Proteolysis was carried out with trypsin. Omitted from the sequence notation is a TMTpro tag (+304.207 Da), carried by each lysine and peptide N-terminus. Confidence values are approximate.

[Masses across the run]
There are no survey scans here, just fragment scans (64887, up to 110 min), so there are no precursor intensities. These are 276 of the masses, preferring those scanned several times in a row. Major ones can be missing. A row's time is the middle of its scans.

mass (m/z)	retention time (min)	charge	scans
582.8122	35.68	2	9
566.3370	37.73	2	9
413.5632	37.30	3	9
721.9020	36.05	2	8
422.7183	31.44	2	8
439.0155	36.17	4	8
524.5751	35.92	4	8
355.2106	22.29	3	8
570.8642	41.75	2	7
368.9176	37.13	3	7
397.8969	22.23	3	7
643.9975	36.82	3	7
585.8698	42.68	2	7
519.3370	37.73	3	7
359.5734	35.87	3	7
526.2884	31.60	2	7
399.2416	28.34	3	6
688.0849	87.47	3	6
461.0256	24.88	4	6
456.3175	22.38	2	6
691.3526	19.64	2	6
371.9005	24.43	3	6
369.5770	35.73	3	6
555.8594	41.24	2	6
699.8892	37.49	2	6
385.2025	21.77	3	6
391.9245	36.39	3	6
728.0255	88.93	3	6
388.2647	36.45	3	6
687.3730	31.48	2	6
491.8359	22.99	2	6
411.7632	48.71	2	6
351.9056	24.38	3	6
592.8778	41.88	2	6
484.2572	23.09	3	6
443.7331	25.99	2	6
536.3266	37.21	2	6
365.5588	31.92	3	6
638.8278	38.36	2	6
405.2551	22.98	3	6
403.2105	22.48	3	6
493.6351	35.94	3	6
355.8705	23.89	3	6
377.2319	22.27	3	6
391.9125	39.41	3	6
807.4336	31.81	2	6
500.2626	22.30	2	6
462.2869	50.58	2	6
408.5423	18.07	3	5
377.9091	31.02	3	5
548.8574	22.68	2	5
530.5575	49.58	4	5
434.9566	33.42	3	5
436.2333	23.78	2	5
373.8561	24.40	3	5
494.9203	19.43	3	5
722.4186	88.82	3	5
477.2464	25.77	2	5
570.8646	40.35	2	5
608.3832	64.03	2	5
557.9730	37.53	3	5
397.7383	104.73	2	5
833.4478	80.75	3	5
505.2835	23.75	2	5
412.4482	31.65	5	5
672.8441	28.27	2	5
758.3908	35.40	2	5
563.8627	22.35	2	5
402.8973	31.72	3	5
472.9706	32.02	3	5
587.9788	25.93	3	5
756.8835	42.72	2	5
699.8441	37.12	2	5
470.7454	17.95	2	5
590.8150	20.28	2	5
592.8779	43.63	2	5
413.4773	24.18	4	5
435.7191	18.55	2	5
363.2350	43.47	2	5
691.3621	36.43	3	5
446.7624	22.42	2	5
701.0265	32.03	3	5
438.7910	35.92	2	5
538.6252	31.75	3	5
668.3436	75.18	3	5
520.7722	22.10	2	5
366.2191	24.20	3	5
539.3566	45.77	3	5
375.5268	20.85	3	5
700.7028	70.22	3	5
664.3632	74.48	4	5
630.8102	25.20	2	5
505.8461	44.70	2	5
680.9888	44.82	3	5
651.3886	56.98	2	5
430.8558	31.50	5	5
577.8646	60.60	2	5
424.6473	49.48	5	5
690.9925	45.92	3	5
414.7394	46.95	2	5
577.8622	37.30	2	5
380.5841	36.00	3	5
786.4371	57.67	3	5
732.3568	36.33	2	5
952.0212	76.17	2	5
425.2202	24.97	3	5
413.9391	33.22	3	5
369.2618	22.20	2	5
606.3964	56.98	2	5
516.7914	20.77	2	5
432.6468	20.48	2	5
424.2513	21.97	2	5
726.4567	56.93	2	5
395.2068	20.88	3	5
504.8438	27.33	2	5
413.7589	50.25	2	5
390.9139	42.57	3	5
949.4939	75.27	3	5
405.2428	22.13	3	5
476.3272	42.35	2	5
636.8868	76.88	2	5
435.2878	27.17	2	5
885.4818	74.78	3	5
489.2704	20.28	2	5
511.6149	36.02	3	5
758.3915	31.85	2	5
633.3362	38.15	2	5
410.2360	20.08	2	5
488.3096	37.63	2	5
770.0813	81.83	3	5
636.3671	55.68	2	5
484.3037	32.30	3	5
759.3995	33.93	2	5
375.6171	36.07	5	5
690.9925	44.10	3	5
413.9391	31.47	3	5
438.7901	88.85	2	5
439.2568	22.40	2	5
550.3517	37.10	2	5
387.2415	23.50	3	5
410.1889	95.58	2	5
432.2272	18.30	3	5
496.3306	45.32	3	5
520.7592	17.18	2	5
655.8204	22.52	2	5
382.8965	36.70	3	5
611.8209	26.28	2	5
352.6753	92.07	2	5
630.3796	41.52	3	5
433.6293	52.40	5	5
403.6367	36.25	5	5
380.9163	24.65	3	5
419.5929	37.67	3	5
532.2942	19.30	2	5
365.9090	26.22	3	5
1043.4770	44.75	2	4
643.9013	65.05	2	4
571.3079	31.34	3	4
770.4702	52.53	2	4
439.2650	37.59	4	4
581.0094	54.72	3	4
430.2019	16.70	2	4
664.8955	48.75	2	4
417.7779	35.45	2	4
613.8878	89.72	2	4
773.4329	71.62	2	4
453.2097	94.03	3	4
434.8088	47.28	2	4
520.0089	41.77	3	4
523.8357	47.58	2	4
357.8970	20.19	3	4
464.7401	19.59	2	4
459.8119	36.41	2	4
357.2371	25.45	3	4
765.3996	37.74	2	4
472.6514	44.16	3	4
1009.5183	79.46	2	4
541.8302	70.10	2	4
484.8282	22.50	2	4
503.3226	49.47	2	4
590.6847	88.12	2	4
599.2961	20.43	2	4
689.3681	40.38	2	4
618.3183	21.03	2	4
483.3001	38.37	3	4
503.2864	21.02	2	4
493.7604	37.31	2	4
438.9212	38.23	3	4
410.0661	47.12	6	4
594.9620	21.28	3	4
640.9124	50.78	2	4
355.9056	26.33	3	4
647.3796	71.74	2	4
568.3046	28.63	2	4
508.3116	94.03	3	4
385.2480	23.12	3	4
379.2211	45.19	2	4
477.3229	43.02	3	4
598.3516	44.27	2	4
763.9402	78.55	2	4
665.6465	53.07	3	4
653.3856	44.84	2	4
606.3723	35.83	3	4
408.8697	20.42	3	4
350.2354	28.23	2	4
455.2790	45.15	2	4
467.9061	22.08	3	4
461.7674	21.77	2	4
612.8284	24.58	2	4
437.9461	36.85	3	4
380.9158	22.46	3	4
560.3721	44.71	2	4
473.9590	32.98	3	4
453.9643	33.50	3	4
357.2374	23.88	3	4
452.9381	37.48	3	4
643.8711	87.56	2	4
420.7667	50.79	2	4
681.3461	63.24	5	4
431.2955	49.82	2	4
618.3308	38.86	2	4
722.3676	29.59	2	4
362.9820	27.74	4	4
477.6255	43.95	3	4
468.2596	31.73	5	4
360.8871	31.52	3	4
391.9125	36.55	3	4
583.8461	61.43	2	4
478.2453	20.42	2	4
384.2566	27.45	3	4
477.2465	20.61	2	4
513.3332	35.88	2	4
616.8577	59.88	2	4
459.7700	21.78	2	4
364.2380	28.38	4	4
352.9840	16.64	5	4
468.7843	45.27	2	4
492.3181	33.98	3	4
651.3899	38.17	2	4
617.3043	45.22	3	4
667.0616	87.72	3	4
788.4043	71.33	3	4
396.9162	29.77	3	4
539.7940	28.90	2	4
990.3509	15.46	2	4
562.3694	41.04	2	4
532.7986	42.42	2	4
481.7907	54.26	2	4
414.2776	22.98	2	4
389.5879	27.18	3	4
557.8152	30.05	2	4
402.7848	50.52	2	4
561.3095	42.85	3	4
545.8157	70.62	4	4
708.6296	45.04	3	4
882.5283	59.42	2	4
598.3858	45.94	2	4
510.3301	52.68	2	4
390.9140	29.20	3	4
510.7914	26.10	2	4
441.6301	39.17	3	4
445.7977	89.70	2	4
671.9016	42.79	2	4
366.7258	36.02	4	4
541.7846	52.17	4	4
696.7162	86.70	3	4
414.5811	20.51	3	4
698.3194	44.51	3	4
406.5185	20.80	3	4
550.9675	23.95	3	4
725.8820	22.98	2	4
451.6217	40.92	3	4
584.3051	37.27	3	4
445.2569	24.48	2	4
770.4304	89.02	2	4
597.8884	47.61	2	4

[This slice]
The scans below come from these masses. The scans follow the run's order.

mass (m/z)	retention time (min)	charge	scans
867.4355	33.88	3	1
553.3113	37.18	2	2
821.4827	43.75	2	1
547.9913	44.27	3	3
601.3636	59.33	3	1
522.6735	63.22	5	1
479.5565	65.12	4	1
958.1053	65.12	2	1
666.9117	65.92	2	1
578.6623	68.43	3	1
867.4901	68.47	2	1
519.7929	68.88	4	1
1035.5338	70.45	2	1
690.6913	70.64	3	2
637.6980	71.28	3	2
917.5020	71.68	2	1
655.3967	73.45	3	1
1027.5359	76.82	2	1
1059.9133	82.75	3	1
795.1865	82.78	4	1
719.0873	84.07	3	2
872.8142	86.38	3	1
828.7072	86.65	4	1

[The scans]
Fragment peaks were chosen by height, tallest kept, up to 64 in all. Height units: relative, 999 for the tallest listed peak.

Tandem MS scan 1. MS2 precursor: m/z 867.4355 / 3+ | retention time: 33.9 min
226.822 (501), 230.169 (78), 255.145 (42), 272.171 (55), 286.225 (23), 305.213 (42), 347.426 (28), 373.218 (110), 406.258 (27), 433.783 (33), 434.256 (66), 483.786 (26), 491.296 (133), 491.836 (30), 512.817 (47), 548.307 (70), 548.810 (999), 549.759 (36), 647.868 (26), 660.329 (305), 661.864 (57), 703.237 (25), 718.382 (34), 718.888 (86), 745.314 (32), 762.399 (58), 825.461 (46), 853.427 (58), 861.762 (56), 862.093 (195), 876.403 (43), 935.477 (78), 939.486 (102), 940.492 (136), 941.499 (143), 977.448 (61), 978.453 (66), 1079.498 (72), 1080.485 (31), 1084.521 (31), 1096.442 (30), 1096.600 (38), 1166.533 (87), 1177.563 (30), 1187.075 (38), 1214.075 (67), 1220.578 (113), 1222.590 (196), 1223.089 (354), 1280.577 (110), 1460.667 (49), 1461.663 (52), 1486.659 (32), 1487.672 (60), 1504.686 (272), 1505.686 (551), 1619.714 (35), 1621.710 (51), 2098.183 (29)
Matched peaks:
| m/z | ion |
|---|---|
| 255.145 | y2-NH3 |
| 272.171 | y2 |
| 305.213 | tag ion |
| 373.218 | y3 |
| 406.258 | a1 |
| 433.783 | b2(2+) |
| 434.256 | b1 |
| 491.296 | b3(2+) |
| 548.810 | b4(2+) |
| 660.329 | y6 |
| 718.382 | b7(2+) |
| 861.762 | precursor-NH3(3+) |
| 876.403 | y8 |
| 977.448 | y9 |
| 978.453 | y9 13C |
| 1096.600 | b4 |
| 1486.659 | y14-H2O |
| 1504.686 | y14 |
| 1619.714 | y15 |
Ranking:
#1 EKDDPQNSTTTDTGETPR (prob. 99%)

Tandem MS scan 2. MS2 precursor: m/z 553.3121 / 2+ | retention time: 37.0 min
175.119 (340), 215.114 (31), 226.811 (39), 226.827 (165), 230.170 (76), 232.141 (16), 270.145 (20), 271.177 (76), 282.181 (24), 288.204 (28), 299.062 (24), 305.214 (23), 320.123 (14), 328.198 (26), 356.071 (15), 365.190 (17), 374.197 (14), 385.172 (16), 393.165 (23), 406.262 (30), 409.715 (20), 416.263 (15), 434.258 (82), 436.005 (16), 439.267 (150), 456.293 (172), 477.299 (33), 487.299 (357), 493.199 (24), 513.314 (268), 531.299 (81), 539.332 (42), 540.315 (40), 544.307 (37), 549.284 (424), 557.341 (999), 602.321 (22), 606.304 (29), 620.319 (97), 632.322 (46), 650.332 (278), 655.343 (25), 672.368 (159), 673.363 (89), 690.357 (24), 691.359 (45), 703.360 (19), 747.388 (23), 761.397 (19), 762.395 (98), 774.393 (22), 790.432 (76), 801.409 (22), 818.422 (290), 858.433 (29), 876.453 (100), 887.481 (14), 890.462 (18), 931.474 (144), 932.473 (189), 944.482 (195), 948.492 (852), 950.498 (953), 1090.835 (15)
Matched peaks:
| m/z | ion |
|---|---|
| 175.119 | y1 |
| 270.145 | int. TPA |
| 271.177 | y2-NH3 |
| 282.181 | int. PAI |
| 288.204 | y2 |
| 305.214 | tag ion |
| 385.172 | int. DTPA |
| 406.262 | a1 |
| 434.258 | b1 |
| 439.267 | y4-NH3 |
| 456.293 | y4 |
| 539.332 | y5-H2O |
| 540.315 | y5-NH3 |
| 544.307 | precursor-H2O(2+) |
| 549.284 | b2 |
| 557.341 | y5 |
| 632.322 | b3-H2O |
| 650.332 | b3 |
| 655.343 | y6-NH3 |
| 672.368 | y6 |
| 747.388 | b4 |
| 790.432 | a5 |
| 818.422 | b5 |
Ranking:
#1 EDTPAIR (prob. 99%)
Another precursor seems to contribute: EADAALGR [z=2] - y2 232.141, y4 416.263, y5 487.299, b3 620.319, y7 673.363, b4 691.359, b5 762.395

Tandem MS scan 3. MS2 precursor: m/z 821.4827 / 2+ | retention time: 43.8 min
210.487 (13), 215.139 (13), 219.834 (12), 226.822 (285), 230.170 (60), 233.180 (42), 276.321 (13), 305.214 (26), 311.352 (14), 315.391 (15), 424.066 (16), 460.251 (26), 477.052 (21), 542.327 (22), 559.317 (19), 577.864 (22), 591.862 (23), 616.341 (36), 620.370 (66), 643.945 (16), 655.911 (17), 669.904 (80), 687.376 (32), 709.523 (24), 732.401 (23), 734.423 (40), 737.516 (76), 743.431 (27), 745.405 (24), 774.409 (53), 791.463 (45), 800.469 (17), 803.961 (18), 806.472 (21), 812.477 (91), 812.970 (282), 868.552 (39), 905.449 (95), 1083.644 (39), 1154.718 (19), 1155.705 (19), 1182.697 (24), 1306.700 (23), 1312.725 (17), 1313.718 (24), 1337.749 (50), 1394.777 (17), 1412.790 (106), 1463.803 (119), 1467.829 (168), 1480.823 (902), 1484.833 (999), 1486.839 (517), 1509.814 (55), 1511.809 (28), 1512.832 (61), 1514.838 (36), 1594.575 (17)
Matched peaks:
| m/z | ion |
|---|---|
| 305.214 | tag ion |
| 460.251 | y4 |
| 542.327 | b5(2+) |
| 559.317 | y5 |
| 591.862 | b6(2+) |
| 616.341 | y6 |
| 620.370 | b7(2+) |
| 669.904 | b8(2+) |
| 687.376 | y7 |
| 709.523 | a1 |
| 734.423 | b9(2+) |
| 737.516 | b1 |
| 774.409 | y8 |
| 812.477 | precursor-H2O(2+) |
| 812.970 | precursor-NH3(2+) |
| 868.552 | b2 |
| 905.449 | y9 |
| 1083.644 | b5 |
| 1154.718 | a6 |
| 1182.697 | b6 |
| 1467.829 | b9 |
Ranking:
#1 KMSAGVGVER (prob. 99%)

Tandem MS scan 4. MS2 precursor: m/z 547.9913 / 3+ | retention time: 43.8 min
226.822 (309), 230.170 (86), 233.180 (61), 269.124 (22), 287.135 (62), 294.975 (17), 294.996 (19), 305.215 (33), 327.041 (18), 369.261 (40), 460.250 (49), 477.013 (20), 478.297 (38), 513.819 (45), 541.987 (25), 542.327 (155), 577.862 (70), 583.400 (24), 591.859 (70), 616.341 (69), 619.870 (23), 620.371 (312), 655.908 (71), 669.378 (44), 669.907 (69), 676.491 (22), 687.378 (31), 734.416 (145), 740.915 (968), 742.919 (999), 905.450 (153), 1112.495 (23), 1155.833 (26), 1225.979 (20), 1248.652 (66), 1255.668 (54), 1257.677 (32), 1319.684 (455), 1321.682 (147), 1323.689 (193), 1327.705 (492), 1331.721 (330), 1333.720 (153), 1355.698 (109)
The same neutral mass as scan 3, at another charge and at about the same time. The peaks in common include that scan's b5(2+), b6(2+), b7(2+), b8(2+), y4, y6, y7 and y9.
Matched peaks:
| m/z | ion |
|---|---|
| 287.135 | y2-NH3 |
| 305.215 | tag ion |
| 369.261 | b1(2+) |
| 460.250 | y4 |
| 478.297 | b3(2+) |
| 513.819 | b4(2+) |
| 541.987 | precursor-H2O(3+) |
| 542.327 | b5(2+) |
| 591.859 | b6(2+) |
| 616.341 | y6 |
| 620.371 | b7(2+) |
| 669.907 | b8(2+) |
| 687.378 | y7 |
| 905.450 | y9 |
Ranking:
#1 KMSAGVGVER (prob. 99%)

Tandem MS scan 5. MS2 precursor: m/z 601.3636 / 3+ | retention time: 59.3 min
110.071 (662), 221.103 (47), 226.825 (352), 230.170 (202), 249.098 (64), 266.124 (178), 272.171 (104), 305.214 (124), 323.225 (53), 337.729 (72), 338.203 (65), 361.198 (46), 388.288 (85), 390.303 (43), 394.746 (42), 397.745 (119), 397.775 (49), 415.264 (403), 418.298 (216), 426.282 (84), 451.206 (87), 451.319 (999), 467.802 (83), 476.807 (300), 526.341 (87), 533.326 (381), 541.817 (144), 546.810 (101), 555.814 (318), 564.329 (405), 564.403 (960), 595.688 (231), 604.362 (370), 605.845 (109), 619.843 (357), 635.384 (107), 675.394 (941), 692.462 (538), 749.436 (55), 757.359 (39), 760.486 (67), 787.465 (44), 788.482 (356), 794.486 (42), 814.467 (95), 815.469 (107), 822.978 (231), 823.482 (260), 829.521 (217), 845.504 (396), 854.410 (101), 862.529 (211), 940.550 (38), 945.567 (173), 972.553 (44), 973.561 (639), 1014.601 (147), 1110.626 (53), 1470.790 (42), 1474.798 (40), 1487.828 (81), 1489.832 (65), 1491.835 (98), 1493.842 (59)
Matched peaks:
| m/z | ion |
|---|---|
| 110.071 | immonium H |
| 266.124 | int. QH |
| 305.214 | tag ion |
| 390.303 | a1 |
| 415.264 | y4(2+) |
| 418.298 | b1 |
| 451.206 | int. GQHQ |
| 451.319 | y1 |
| 533.326 | b2 |
| 546.810 | b8-H2O(2+) |
| 555.814 | b8(2+) |
| 564.403 | y2 |
| 595.688 | precursor-NH3(3+) |
| 604.362 | b3 |
| 619.843 | b9(2+) |
| 635.384 | y9(2+) |
| 675.394 | b4 |
| 692.462 | y3 |
| 760.486 | a5 |
| 788.482 | b5 |
| 829.521 | y4 |
| 845.504 | b6 |
| 940.550 | y5-NH3 |
| 945.567 | a7 |
| 973.561 | b7 |
| 1014.601 | y6 |
| 1110.626 | b8 |
Ranking:
#1 LDAALGQHQIK (prob. 99%)

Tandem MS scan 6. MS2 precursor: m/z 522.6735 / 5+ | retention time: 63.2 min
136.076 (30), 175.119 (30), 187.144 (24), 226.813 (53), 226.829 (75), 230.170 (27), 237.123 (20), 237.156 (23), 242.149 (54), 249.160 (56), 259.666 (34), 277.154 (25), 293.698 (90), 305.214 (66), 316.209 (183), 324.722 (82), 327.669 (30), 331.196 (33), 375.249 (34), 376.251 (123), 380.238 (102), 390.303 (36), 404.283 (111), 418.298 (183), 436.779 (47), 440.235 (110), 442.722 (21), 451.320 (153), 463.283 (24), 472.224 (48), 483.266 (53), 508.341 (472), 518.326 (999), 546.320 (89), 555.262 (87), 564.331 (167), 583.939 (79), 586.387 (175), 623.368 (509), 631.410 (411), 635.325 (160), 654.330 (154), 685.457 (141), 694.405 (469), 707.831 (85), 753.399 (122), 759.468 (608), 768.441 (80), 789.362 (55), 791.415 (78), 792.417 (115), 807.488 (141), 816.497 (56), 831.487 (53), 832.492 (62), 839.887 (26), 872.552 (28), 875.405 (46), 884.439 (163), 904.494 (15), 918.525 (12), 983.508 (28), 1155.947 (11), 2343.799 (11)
Matched peaks:
| m/z | ion |
|---|---|
| 136.076 | immonium Y |
| 175.119 | y1 |
| 305.214 | tag ion |
| 390.303 | a1 |
| 418.298 | b1 |
| 472.224 | y12(3+) |
| 483.266 | y5 |
| 583.939 | y15(3+) |
| 707.831 | y12(2+) |
| 789.362 | y13(2+) |
| 839.887 | y14(2+) |
| 875.405 | y15(2+) |
Ranking:
#1 ILDTLATYHEQHRDEPGPGR (prob. 90%)
Another precursor seems to contribute: VNIQIADGK [z=3] - y1 451.320, y2 508.341, b2 518.326, y3 623.368, b3 631.410, y4 694.405, b4 759.468, y5 807.488, b5 872.552

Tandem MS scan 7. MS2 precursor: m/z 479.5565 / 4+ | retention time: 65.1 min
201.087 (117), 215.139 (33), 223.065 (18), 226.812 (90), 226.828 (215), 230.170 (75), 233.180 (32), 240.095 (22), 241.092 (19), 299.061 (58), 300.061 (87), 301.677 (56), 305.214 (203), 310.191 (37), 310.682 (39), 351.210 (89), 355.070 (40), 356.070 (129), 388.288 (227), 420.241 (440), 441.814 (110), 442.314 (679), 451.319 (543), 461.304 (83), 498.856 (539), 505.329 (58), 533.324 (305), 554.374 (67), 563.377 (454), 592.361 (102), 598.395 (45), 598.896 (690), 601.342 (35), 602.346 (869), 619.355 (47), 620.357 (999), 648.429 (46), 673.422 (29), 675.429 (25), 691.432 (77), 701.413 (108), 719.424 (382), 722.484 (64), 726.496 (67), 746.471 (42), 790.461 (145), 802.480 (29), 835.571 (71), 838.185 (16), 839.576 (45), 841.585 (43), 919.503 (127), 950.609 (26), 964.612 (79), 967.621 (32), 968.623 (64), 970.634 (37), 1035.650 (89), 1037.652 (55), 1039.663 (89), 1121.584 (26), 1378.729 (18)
Matched peaks:
| m/z | ion |
|---|---|
| 201.087 | int. AE |
| 305.214 | tag ion |
| 420.241 | b1 |
| 442.314 | y2(2+) |
| 451.319 | y1 |
| 498.856 | y3(2+) |
| 505.329 | a2 |
| 533.324 | b2 |
| 554.374 | y4-H2O(2+) |
| 563.377 | y4(2+) |
| 592.361 | a3 |
| 598.896 | y5(2+) |
| 602.346 | b3-H2O |
| 620.357 | b3 |
| 648.429 | y6(2+) |
| 691.432 | a4 |
| 701.413 | b4-H2O |
| 719.424 | b4 |
| 746.471 | int. AELK |
| 790.461 | b5 |
| 919.503 | b6 |
Ranking:
#1 DLSVAELKK (prob. 99%)

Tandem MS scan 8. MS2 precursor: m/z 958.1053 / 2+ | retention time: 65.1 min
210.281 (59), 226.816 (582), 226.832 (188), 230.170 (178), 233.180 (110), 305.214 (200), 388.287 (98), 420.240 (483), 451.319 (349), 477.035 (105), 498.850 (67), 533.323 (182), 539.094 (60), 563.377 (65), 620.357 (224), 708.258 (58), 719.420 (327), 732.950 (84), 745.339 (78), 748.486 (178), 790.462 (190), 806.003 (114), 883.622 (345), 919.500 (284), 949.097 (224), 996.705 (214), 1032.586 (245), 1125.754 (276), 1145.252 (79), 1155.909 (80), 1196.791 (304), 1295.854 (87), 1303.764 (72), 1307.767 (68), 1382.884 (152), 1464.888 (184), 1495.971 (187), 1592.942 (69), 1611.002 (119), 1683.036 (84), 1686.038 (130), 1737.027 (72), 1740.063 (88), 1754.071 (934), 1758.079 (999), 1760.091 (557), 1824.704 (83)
The same neutral mass as scan 7, in a different charge state and at about the same time. Recurring here: that scan's b1, b2, b3, b4, b5, b6, y1 and y4(2+).
Matched peaks:
| m/z | ion |
|---|---|
| 305.214 | tag ion |
| 420.240 | b1 |
| 451.319 | y1 |
| 533.323 | b2 |
| 563.377 | y4(2+) |
| 620.357 | b3 |
| 719.420 | b4 |
| 732.950 | b8(2+) |
| 748.486 | y8(2+) |
| 790.462 | b5 |
| 883.622 | y2 |
| 919.500 | b6 |
| 949.097 | precursor-H2O(2+) |
| 996.705 | y3 |
| 1032.586 | b7 |
| 1125.754 | y4 |
| 1196.791 | y5 |
| 1295.854 | y6 |
| 1382.884 | y7 |
| 1464.888 | b8 |
| 1495.971 | y8 |
Ranking:
#1 DLSVAELKK (prob. 99%)

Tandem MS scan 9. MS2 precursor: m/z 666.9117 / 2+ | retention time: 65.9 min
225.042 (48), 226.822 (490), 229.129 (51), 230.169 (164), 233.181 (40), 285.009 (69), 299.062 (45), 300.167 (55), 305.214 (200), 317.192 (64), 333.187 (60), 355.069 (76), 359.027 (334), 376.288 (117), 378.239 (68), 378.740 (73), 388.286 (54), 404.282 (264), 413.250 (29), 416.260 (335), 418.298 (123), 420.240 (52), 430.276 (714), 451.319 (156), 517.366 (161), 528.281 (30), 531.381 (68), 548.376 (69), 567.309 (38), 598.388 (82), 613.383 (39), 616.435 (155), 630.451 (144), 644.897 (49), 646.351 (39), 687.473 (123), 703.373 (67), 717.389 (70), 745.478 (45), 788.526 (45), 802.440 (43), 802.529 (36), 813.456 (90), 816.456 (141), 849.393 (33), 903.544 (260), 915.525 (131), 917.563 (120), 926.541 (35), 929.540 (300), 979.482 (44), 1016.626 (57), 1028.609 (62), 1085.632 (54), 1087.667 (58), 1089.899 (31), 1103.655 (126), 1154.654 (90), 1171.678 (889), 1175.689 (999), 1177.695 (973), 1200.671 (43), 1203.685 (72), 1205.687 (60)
Matched peaks:
| m/z | ion |
|---|---|
| 229.129 | y2-NH3 |
| 300.167 | y3-NH3 |
| 305.214 | tag ion |
| 317.192 | y3 |
| 376.288 | a1 |
| 404.282 | b1 |
| 413.250 | y4-NH3 |
| 430.276 | y4 |
| 517.366 | b2 |
| 528.281 | y5-NH3 |
| 616.435 | b3 |
| 646.351 | y6 |
| 687.473 | b4 |
| 717.389 | y7 |
| 788.526 | b5 |
| 816.456 | y8 |
| 903.544 | b6 |
| 929.540 | y9 |
| 1016.626 | b7 |
| 1087.667 | b8 |
Ranking:
#1 VLVATDIAAR (prob. 99%)

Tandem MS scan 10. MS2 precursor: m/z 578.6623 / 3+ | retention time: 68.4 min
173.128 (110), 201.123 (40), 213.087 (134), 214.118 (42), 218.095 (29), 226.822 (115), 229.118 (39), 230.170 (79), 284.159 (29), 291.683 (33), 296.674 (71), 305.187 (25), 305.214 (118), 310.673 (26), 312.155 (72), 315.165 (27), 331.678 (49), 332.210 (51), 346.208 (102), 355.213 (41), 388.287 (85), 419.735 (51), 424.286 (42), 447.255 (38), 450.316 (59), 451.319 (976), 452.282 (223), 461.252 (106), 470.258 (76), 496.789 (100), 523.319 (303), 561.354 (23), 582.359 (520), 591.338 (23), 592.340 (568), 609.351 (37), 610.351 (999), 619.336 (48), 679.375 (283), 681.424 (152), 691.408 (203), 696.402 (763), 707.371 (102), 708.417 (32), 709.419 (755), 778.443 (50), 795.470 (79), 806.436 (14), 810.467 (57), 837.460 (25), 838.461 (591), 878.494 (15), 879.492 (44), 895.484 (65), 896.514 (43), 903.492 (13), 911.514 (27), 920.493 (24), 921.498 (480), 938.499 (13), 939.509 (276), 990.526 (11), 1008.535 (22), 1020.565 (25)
Matched peaks:
| m/z | ion |
|---|---|
| 173.128 | int. TV-CO |
| 201.123 | int. TV |
| 214.118 | int. VN |
| 229.118 | int. VE |
| 291.683 | y2(2+) |
| 305.214 | tag ion |
| 315.165 | int. TVN |
| 424.286 | a1 |
| 451.319 | y1 |
| 452.282 | b1 |
| 523.319 | b2 |
| 582.359 | y2 |
| 592.340 | b3-H2O |
| 610.351 | b3 |
| 679.375 | y3-NH3 |
| 681.424 | a4 |
| 691.408 | b4-H2O |
| 696.402 | y3 |
| 709.419 | b4 |
| 778.443 | y4-NH3 |
| 795.470 | y4 |
| 810.467 | a5 |
| 838.461 | b5 |
| 879.492 | y5-NH3 |
| 896.514 | y5 |
| 911.514 | a6 |
| 921.498 | b6-H2O |
| 939.509 | b6 |
| 1008.535 | y6-NH3 |
| 1020.565 | b7-H2O |
Ranking:
#1 FASVETVNMK (prob. 99%)

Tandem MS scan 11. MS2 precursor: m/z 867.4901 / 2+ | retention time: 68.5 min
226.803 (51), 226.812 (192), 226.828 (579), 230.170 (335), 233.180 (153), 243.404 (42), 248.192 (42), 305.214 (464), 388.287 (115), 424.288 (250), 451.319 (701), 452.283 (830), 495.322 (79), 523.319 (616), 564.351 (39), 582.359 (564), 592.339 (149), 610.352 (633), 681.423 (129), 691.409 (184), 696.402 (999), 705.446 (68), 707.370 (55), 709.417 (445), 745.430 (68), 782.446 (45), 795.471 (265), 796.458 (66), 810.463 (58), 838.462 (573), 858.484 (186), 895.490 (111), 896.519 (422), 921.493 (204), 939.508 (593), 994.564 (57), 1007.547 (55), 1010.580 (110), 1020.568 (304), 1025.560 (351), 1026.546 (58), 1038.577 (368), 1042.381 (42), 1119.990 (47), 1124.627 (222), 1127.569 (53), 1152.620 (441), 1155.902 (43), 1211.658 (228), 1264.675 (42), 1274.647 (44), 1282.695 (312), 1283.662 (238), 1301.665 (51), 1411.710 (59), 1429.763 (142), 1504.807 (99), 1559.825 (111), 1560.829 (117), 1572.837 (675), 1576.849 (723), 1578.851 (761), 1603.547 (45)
The same neutral mass as scan 10, in a different charge state and at about the same time. Shared peaks include scan 10's b4, b5, b6, y1, y2, y3, y4 and y5.
Matched peaks:
| m/z | ion |
|---|---|
| 305.214 | tag ion |
| 424.288 | a1 |
| 451.319 | y1 |
| 452.283 | b1 |
| 495.322 | a2 |
| 523.319 | b2 |
| 564.351 | y2-H2O |
| 582.359 | y2 |
| 592.339 | b3-H2O |
| 610.352 | b3 |
| 681.423 | a4 |
| 691.409 | b4-H2O |
| 696.402 | y3 |
| 709.417 | b4 |
| 795.471 | y4 |
| 810.463 | a5 |
| 838.462 | b5 |
| 858.484 | precursor-H2O(2+) |
| 896.519 | y5 |
| 921.493 | b6-H2O |
| 939.508 | b6 |
| 1007.547 | y6-H2O |
| 1010.580 | a7 |
| 1020.568 | b7-H2O |
| 1025.560 | y6 |
| 1038.577 | b7 |
| 1124.627 | y7 |
| 1152.620 | b8 |
| 1211.658 | y8 |
| 1282.695 | y9 |
| 1283.662 | b9 |
Ranking:
#1 FASVETVNMK (prob. 99%)

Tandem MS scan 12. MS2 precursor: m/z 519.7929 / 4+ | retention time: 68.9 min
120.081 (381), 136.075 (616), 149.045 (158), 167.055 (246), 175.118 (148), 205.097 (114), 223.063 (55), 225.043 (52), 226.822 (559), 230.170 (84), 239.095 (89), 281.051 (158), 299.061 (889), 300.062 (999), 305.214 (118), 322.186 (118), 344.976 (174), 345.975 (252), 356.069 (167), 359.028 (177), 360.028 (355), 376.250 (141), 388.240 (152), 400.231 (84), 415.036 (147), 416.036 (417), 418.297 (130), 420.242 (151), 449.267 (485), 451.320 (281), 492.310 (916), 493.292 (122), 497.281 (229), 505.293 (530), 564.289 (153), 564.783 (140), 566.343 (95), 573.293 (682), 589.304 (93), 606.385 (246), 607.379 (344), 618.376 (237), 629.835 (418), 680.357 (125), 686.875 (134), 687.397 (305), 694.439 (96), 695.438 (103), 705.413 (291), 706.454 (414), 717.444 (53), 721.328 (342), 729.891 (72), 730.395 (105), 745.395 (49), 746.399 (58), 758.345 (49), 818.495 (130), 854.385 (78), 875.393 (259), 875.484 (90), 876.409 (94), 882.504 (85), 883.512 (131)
Matched peaks:
| m/z | ion |
|---|---|
| 120.081 | immonium F |
| 175.118 | y1 |
| 305.214 | tag ion |
| 376.250 | b1 |
| 388.240 | y3 |
| 505.293 | b2 |
| 564.289 | y10-H2O(2+) |
| 564.783 | y10-NH3(2+) |
| 573.293 | y10(2+) |
| 618.376 | b3 |
| 629.835 | y11(2+) |
| 687.397 | b4-H2O |
| 705.413 | b4 |
| 729.891 | y13(2+) |
| 730.395 | y13(2+) 13C |
| 746.399 | y6-NH3 |
| 818.495 | b5 |
Ranking:
#1 AELSLIGTSHFIDGRR (prob. 99%)

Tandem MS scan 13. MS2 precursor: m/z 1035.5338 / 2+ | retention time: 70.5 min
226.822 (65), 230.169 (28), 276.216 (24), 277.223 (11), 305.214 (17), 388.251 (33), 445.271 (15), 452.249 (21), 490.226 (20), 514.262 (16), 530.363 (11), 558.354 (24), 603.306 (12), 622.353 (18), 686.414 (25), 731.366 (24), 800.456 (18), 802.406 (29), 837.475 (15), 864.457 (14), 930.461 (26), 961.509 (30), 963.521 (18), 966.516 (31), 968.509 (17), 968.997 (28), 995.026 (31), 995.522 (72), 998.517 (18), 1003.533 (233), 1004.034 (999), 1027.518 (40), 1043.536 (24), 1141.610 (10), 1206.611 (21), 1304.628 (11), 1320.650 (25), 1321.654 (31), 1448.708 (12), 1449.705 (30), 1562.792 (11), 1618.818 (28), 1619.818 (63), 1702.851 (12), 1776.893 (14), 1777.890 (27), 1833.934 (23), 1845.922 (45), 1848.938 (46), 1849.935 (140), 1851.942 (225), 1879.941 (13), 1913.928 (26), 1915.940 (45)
Matched peaks:
| m/z | ion |
|---|---|
| 305.214 | tag ion |
| 445.271 | b2-CH4SO |
| 452.249 | b1 |
| 490.226 | y4 |
| 558.354 | b3-CH4SO |
| 603.306 | y5 |
| 622.353 | b3 |
| 686.414 | b4-CH4SO |
| 731.366 | y6 |
| 800.456 | b5-CH4SO |
| 802.406 | y7 |
| 864.457 | b5 |
| 930.461 | y8 |
| 963.521 | b6-CH4SO |
| 1003.533 | precursor-CH4SO(2+) |
| 1027.518 | b6 |
| 1043.536 | y9 |
| 1206.611 | y10 |
| 1320.650 | y11 |
| 1321.654 | y11 13C |
| 1448.708 | y12 |
| 1618.818 | y14 |
| 1848.938 | b13-NH3 |
Ranking:
#1 M[+15.9949]GLQNYLQAQIREEG (prob. 90%)

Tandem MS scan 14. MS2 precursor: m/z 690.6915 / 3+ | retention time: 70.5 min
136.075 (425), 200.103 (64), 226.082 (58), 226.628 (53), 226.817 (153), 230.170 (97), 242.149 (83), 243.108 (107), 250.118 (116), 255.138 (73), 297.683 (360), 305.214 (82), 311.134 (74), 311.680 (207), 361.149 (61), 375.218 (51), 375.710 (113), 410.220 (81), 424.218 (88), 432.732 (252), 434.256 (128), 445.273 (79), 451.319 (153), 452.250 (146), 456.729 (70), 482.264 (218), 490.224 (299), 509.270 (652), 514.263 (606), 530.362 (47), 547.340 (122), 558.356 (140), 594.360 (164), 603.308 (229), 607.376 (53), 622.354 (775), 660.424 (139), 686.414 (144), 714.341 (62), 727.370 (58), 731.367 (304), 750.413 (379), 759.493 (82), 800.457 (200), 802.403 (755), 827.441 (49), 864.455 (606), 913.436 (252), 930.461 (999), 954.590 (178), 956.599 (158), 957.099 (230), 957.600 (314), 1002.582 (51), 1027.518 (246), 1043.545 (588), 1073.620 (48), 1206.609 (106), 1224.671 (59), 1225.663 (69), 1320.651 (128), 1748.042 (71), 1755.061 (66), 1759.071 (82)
Same neutral mass as scan 13, in a different charge state and at about the same time. Shared peaks include scan 13's y4, y5, y6, y7, y8, y9, y10 and y11.
Matched peaks:
| m/z | ion |
|---|---|
| 136.075 | immonium Y |
| 200.103 | int. QA |
| 242.149 | int. LQ |
| 243.108 | int. QN |
| 305.214 | tag ion |
| 445.273 | b2-CH4SO |
| 452.250 | b1 |
| 456.729 | y8-H2O(2+) |
| 490.224 | y4 |
| 509.270 | b2 |
| 558.356 | b3-CH4SO |
| 594.360 | a3 |
| 603.308 | y5 |
| 622.354 | b3 |
| 686.414 | b4-CH4SO |
| 714.341 | y6-NH3 |
| 731.367 | y6 |
| 750.413 | b4 |
| 800.457 | b5-CH4SO |
| 802.403 | y7 |
| 864.455 | b5 |
| 913.436 | y8-NH3 |
| 930.461 | y8 |
| 1027.518 | b6 |
| 1043.545 | y9 |
| 1206.609 | y10 |
| 1320.651 | y11 |
Ranking:
#1 M[+15.9949]GLQNYLQAQIREEG (prob. 99%)
Another precursor seems to contribute: ELIVNEALKK [z=3] - y1 451.319, b2 547.340, b3 660.424, b4 759.493, b6 1002.582, b7 1073.620

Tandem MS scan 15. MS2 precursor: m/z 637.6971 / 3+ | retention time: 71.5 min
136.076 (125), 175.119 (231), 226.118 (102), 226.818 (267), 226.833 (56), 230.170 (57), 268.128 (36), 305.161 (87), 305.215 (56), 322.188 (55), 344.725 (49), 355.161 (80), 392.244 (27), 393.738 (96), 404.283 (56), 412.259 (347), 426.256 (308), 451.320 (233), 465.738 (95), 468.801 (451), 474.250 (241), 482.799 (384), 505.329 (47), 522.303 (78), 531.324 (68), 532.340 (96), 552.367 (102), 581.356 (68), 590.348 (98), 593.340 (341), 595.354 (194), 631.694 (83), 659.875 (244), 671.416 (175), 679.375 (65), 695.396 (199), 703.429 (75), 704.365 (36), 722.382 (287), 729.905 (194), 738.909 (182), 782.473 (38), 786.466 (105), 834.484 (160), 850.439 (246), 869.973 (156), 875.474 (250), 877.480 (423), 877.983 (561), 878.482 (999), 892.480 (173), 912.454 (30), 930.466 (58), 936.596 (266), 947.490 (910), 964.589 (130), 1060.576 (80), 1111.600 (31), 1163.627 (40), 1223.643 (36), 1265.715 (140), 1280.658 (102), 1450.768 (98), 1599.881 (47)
Matched peaks:
| m/z | ion |
|---|---|
| 136.076 | immonium Y |
| 175.119 | y1 |
| 226.118 | int. PQ |
| 305.161 | y2-NH3 |
| 305.215 | tag ion |
| 322.188 | y2 |
| 344.725 | b4(2+) |
| 355.161 | int. PQE |
| 426.256 | b5(2+) |
| 465.738 | y8-NH3(2+) |
| 474.250 | y8(2+) |
| 482.799 | b6(2+) |
| 522.303 | y4 |
| 531.324 | b7(2+) |
| 593.340 | y5 |
| 595.354 | b8(2+) |
| 631.694 | precursor-H2O(3+) |
| 659.875 | b9(2+) |
| 671.416 | b4-NH3 |
| 695.396 | b10(2+) |
| 704.365 | y6-H2O |
| 722.382 | y6 |
| 729.905 | b11-H2O(2+) |
| 738.909 | b11(2+) |
| 834.484 | b5-NH3 |
| 850.439 | y7 |
| 930.466 | y8-NH3 |
| 936.596 | a6 |
| 947.490 | y8 |
| 964.589 | b6 |
| 1060.576 | y9 |
| 1223.643 | y10 |
| 1280.658 | y11 |
| 1450.768 | y13 |
Ranking:
#1 RGIGYLPQEASIFR (prob. 99%)

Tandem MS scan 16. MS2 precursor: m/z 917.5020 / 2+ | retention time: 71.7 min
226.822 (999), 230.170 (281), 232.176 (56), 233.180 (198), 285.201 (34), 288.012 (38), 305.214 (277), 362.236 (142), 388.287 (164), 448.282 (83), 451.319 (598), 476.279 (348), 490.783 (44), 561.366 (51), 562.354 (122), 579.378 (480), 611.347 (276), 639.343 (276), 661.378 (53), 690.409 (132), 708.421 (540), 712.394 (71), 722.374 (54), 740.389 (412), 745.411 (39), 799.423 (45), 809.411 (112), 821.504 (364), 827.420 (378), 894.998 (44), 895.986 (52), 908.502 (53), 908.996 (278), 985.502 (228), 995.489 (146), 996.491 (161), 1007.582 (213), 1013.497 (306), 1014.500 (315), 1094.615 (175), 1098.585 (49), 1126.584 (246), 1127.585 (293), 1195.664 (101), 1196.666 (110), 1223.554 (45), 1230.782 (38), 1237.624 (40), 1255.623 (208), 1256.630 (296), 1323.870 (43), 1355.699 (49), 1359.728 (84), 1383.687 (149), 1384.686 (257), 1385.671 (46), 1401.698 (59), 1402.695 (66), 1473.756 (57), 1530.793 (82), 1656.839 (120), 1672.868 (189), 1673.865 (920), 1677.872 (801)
Matched peaks:
| m/z | ion |
|---|---|
| 305.214 | tag ion |
| 362.236 | b1 |
| 448.282 | a2 |
| 451.319 | y1 |
| 476.279 | b2 |
| 561.366 | y2-H2O |
| 562.354 | y2-NH3 |
| 579.378 | y2 |
| 611.347 | a3 |
| 639.343 | b3 |
| 690.409 | y3-H2O |
| 708.421 | y3 |
| 712.394 | a4 |
| 722.374 | b4-H2O |
| 740.389 | b4 |
| 799.423 | a5 |
| 809.411 | b5-H2O |
| 821.504 | y4 |
| 827.420 | b5 |
| 908.502 | precursor-H2O(2+) |
| 908.996 | precursor-NH3(2+) |
| 985.502 | a6 |
| 995.489 | b6-H2O |
| 996.491 | b6-H2O 13C |
| 1007.582 | y5 |
| 1013.497 | b6 |
| 1014.500 | b6 13C |
| 1094.615 | y6 |
| 1098.585 | a7 |
| 1126.584 | b7 |
| 1127.585 | b7 13C |
| 1195.664 | y7 |
| 1196.666 | y7 13C |
| 1237.624 | b8-H2O |
| 1255.623 | b8 |
| 1256.630 | b8 13C |
| 1355.699 | a9 |
| 1383.687 | b9 |
Ranking:
#1 GNYTSWLEQK (prob. 99%)

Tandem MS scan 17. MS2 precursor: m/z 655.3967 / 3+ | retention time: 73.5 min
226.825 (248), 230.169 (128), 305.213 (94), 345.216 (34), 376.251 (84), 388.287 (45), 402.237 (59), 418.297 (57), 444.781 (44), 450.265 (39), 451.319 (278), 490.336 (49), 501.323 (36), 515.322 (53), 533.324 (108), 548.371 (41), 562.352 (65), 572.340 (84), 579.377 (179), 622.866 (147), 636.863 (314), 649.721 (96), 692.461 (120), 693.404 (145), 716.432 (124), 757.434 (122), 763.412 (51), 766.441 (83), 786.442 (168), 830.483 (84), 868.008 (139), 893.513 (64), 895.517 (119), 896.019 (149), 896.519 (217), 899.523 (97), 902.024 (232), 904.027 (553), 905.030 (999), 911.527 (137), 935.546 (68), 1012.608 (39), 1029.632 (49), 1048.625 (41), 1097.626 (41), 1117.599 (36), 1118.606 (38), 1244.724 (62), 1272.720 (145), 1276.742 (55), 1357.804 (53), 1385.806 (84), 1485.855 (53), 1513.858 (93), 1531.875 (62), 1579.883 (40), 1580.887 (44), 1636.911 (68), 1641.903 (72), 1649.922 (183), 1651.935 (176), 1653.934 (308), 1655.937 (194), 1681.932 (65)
Matched peaks:
| m/z | ion |
|---|---|
| 305.213 | tag ion |
| 345.216 | b3(2+) |
| 402.237 | b4(2+) |
| 418.297 | b1 |
| 450.265 | b5-NH3(2+) |
| 451.319 | y1 |
| 515.322 | b6(2+) |
| 533.324 | b2 |
| 562.352 | y2-NH3 |
| 572.340 | b7(2+) |
| 579.377 | y2 |
| 636.863 | b8(2+) |
| 649.721 | precursor-NH3(3+) |
| 692.461 | y3 |
| 693.404 | b9(2+) |
| 716.432 | y9(2+) |
| 757.434 | b10(2+) |
| 786.442 | b4-NH3 |
| 899.523 | b5-NH3 |
| 935.546 | y5 |
| 1012.608 | b6-NH3 |
| 1029.632 | b6 |
| 1048.625 | y6 |
| 1244.724 | a8 |
| 1272.720 | b8 |
| 1357.804 | a9 |
| 1385.806 | b9 |
| 1513.858 | b10 |
Ranking:
#1 IDRNILNELQK (prob. 99%)

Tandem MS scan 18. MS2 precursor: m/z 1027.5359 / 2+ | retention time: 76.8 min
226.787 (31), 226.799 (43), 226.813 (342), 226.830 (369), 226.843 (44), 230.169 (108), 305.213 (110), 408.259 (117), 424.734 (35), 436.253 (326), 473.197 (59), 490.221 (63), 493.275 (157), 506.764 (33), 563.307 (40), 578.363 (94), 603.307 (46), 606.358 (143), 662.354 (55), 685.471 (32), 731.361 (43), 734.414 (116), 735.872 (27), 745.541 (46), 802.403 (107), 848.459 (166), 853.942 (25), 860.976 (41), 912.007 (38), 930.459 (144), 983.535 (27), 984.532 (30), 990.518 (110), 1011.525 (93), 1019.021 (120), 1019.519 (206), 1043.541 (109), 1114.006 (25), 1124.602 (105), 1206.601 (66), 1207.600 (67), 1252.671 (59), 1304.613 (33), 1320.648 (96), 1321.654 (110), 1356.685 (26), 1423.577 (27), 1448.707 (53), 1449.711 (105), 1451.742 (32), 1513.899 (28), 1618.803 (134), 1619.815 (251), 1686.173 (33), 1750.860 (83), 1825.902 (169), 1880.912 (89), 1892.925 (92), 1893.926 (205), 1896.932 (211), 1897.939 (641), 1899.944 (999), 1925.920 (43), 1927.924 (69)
Relative to scan 14, this peptide measures about 16.00 Da lighter. Recurring here: scan 14's y4, y5, y6, y7, y8, y9, y10 and y11. Shifted by that mass: scan 14's b1 to 436.253, b2 to 493.275, b3 to 606.358, b4 to 734.414, b5 to 848.459.
Matched peaks:
| m/z | ion |
|---|---|
| 305.213 | tag ion |
| 408.259 | a1 |
| 436.253 | b1 |
| 473.197 | y4-NH3 |
| 490.221 | y4 |
| 493.275 | b2 |
| 578.363 | a3 |
| 603.307 | y5 |
| 606.358 | b3 |
| 731.361 | y6 |
| 734.414 | b4 |
| 802.403 | y7 |
| 848.459 | b5 |
| 860.976 | b12(2+) |
| 930.459 | y8 |
| 1011.525 | b6 |
| 1019.021 | precursor-NH3(2+) |
| 1019.519 | precursor-NH3(2+) 13C |
| 1043.541 | y9 |
| 1124.602 | b7 |
| 1206.601 | y10 |
| 1207.600 | y10 13C |
| 1252.671 | b8 |
| 1320.648 | y11 |
| 1321.654 | y11 13C |
| 1448.707 | y12 |
| 1451.742 | b10 |
| 1618.803 | y14 |
| 1619.815 | y14 13C |
Ranking:
#1 MGLQNYLQAQIREEG (prob. 99%)

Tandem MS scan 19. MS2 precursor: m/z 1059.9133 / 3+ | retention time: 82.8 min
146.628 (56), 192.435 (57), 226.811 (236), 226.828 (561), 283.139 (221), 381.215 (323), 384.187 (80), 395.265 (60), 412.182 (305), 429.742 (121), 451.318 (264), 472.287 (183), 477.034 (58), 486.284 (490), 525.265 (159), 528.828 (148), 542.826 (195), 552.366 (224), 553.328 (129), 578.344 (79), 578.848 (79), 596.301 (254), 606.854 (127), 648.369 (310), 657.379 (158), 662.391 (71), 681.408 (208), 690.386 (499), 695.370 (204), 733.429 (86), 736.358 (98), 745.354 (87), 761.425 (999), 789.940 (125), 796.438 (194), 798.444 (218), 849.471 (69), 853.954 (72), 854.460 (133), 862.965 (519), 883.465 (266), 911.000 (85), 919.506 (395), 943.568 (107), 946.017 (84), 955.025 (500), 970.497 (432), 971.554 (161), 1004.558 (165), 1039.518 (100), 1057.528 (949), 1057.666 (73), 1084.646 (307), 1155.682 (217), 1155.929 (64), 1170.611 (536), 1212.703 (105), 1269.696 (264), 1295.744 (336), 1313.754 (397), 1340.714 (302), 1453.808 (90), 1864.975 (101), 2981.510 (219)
Matched peaks:
| m/z | ion |
|---|---|
| 283.139 | int. PGQ |
| 381.215 | b4(2+) |
| 384.187 | int. TPGQ |
| 395.265 | int. APLI |
| 412.182 | int. PGQE |
| 429.742 | b5(2+) |
| 451.318 | y1 |
| 486.284 | b6(2+) |
| 525.265 | int. PGQEL |
| 542.826 | b7(2+) |
| 552.366 | y2 |
| 553.328 | b2 |
| 578.344 | b8(2+) |
| 578.848 | b8(2+) 13C |
| 596.301 | int. PGQELA |
| 606.854 | b9(2+) |
| 648.369 | b10-H2O(2+) |
| 657.379 | b10(2+) |
| 662.391 | a3 |
| 681.408 | y3 |
| 690.386 | b3 |
| 733.429 | a4 |
| 761.425 | b4 |
| 796.438 | y4 |
| 798.444 | b13(2+) |
| 853.954 | b14-H2O(2+) |
| 854.460 | b14-NH3(2+) |
| 862.965 | b14(2+) |
| 883.465 | y5 |
| 911.000 | b15-NH3(2+) |
| 919.506 | b15(2+) |
| 943.568 | a6 |
| 946.017 | b16-H2O(2+) |
| 955.025 | b16(2+) |
| 970.497 | y6 |
| 971.554 | b6 |
| 1004.558 | b17(2+) |
| 1039.518 | y7-H2O |
| 1057.528 | y7 |
| 1084.646 | b7 |
| 1155.682 | b8 |
| 1170.611 | y8 |
| 1212.703 | b9 |
| 1295.744 | b10-H2O |
| 1313.754 | b10 |
| 1340.714 | y10 |
| 1453.808 | y11 |
| 1864.975 | y15 |
Ranking:
#1 TFHAPLIAGTPGQELAVISSSDETK (prob. 99%)

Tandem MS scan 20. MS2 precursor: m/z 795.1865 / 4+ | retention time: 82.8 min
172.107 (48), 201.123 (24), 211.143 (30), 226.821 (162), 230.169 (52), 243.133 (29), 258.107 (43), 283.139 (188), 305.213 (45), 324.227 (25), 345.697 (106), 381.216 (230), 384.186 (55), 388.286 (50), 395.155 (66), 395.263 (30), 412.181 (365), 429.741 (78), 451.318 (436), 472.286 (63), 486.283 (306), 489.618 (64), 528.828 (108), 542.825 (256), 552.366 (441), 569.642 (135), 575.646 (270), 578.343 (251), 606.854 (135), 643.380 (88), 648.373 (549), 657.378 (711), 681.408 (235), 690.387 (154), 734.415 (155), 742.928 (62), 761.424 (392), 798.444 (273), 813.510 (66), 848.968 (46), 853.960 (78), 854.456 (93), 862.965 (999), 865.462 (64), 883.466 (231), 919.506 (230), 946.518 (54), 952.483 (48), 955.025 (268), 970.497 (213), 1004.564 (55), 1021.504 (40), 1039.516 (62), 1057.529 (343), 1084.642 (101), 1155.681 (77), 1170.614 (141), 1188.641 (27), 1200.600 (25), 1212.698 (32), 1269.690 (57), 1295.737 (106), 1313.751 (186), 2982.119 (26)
Same neutral mass as scan 19, in a different charge state and at about the same time. Recurring here: scan 19's b17(2+), y1, y2, y3, y5, y6, y7 and y8.
Matched peaks:
| m/z | ion |
|---|---|
| 201.123 | int. IS |
| 211.143 | int. PL |
| 243.133 | int. EL |
| 258.107 | int. QE |
| 283.139 | int. PGQ |
| 305.213 | tag ion |
| 324.227 | int. PLI |
| 345.697 | b3(2+) |
| 381.216 | b4(2+) |
| 384.186 | int. TPGQ |
| 395.263 | int. APLI |
| 412.181 | int. PGQE |
| 429.741 | b5(2+) |
| 451.318 | y1 |
| 486.283 | b6(2+) |
| 542.825 | b7(2+) |
| 552.366 | y2 |
| 578.343 | b8(2+) |
| 606.854 | b9(2+) |
| 648.373 | b10-H2O(2+) |
| 657.378 | b10(2+) |
| 681.408 | y3 |
| 690.387 | b3 |
| 734.415 | b12(2+) |
| 761.424 | b4 |
| 798.444 | b13(2+) |
| 853.960 | b14-H2O(2+) |
| 854.456 | b14-NH3(2+) |
| 862.965 | b14(2+) |
| 865.462 | y5-H2O |
| 883.466 | y5 |
| 919.506 | b15(2+) |
| 946.518 | b16-NH3(2+) |
| 952.483 | y6-H2O |
| 955.025 | b16(2+) |
| 970.497 | y6 |
| 1004.564 | b17(2+) |
| 1039.516 | y7-H2O |
| 1057.529 | y7 |
| 1084.642 | b7 |
| 1155.681 | b8 |
| 1170.614 | y8 |
| 1212.698 | b9 |
| 1269.690 | y9 |
| 1295.737 | b10-H2O |
| 1313.751 | b10 |
Ranking:
#1 TFHAPLIAGTPGQELAVISSSDETK (prob. 99%)

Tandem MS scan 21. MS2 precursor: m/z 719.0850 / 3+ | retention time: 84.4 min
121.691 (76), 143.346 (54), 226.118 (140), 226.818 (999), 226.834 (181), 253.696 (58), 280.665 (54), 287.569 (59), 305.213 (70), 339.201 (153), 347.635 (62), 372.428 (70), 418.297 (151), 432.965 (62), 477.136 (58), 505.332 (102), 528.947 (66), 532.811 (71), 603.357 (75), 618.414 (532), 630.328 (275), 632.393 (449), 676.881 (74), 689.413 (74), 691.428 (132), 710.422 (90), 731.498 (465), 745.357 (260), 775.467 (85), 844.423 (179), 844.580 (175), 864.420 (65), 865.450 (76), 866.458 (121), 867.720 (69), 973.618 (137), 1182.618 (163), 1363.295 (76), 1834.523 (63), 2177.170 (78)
Matched peaks:
| m/z | ion |
|---|---|
| 226.118 | int. PGA |
| 305.213 | tag ion |
| 339.201 | int. PGAL |
| 505.332 | b2 |
| 618.414 | b3 |
| 630.328 | y6 |
| 731.498 | b4 |
| 745.357 | y7 |
| 844.423 | y8 |
| 844.580 | b5 |
| 973.618 | b6 |
| 1182.618 | y12 |
Ranking:
#1 TVLILEPGALVN[+0.9840]NVANGR (prob. 85%)

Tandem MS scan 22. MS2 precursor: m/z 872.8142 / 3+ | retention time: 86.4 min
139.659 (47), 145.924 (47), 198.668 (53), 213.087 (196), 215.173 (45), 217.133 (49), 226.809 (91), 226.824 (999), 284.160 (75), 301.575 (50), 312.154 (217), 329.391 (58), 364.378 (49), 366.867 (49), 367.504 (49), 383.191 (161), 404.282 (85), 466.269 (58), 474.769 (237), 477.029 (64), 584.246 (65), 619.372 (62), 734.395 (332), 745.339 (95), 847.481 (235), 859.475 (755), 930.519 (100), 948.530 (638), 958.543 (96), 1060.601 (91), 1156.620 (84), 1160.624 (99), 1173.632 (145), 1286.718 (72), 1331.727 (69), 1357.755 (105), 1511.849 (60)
Matched peaks:
| m/z | ion |
|---|---|
| 213.087 | int. PD |
| 312.154 | int. PDV |
| 383.191 | int. PDVA |
| 404.282 | b1 |
| 619.372 | b4 |
| 734.395 | b5 |
| 847.481 | b6 |
| 859.475 | y8 |
| 930.519 | b7-H2O |
| 948.530 | b7 |
| 958.543 | y9 |
| 1173.632 | y11 |
| 1286.718 | y12 |
| 1357.755 | y13 |
Ranking:
#1 VGGTDLTPDVAINTVPFAINAAR (prob. 99%)

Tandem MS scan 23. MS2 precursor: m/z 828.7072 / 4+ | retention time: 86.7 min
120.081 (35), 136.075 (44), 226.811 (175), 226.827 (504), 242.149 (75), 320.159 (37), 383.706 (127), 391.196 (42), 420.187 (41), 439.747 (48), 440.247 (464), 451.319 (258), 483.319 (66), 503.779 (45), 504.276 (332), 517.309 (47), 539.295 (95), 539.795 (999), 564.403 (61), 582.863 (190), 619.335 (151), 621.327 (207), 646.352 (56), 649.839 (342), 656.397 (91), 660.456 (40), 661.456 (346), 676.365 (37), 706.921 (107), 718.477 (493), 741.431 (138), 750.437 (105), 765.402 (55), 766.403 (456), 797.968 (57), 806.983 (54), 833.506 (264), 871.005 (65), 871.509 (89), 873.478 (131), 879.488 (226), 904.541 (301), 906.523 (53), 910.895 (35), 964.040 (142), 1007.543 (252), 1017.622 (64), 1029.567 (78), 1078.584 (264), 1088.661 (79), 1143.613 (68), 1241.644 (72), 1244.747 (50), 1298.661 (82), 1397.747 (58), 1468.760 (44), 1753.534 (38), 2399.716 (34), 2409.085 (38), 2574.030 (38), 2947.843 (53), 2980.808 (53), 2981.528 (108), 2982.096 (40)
Matched peaks:
| m/z | ion |
|---|---|
| 120.081 | immonium F |
| 483.319 | b3(2+) |
| 517.309 | y4 |
| 582.863 | b5(2+) |
| 646.352 | y5 |
| 656.397 | b6(2+) |
| 706.921 | b7(2+) |
| 741.431 | y6-H2O |
| 750.437 | b8(2+) |
| 797.968 | b9-H2O(2+) |
| 806.983 | b9(2+) |
| 871.005 | b10(2+) |
| 871.509 | b10(2+) 13C |
| 873.478 | y7 |
| 906.523 | b11(2+) |
| 964.040 | b12(2+) |
| 1029.567 | y9 |
| 1143.613 | y10 |
Ranking:
#1 DKLAQFTSLQADLENGVNLEQTIR (prob. 99%)
Another precursor seems to contribute: NAEFLQAYGVAIADGPLK [z=3] - y1 451.319, y2 564.403, b3 619.335, y3 661.456, y4 718.477, b4 766.403, y5 833.506, b5 879.488, y6 904.541, b6 1007.543, y7 1017.622, b7 1078.584, y8 1088.661, b8 1241.644, y10 1244.747, b9 1298.661

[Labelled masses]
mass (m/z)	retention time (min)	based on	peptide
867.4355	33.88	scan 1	EKDDPQNSTTTDTGETPR
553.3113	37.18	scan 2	EDTPAIR
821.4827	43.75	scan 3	KMSAGVGVER
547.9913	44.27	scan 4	KMSAGVGVER
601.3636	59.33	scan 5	LDAALGQHQIK
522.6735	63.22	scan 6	ILDTLATYHEQHRDEPGPGR
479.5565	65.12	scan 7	DLSVAELKK
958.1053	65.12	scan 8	DLSVAELKK
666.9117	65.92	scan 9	VLVATDIAAR
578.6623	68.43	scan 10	FASVETVNMK
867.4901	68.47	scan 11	FASVETVNMK
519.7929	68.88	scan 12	AELSLIGTSHFIDGRR
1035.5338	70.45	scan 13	M[+15.9949]GLQNYLQAQIREEG
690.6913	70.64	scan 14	M[+15.9949]GLQNYLQAQIREEG
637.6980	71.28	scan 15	RGIGYLPQEASIFR
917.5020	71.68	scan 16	GNYTSWLEQK
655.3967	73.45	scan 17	IDRNILNELQK
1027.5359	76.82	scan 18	MGLQNYLQAQIREEG
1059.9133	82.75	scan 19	TFHAPLIAGTPGQELAVISSSDETK
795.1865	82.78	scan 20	TFHAPLIAGTPGQELAVISSSDETK
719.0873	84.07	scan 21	TVLILEPGALVN[+0.9840]NVANGR
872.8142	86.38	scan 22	VGGTDLTPDVAINTVPFAINAAR
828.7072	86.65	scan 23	DKLAQFTSLQADLENGVNLEQTIR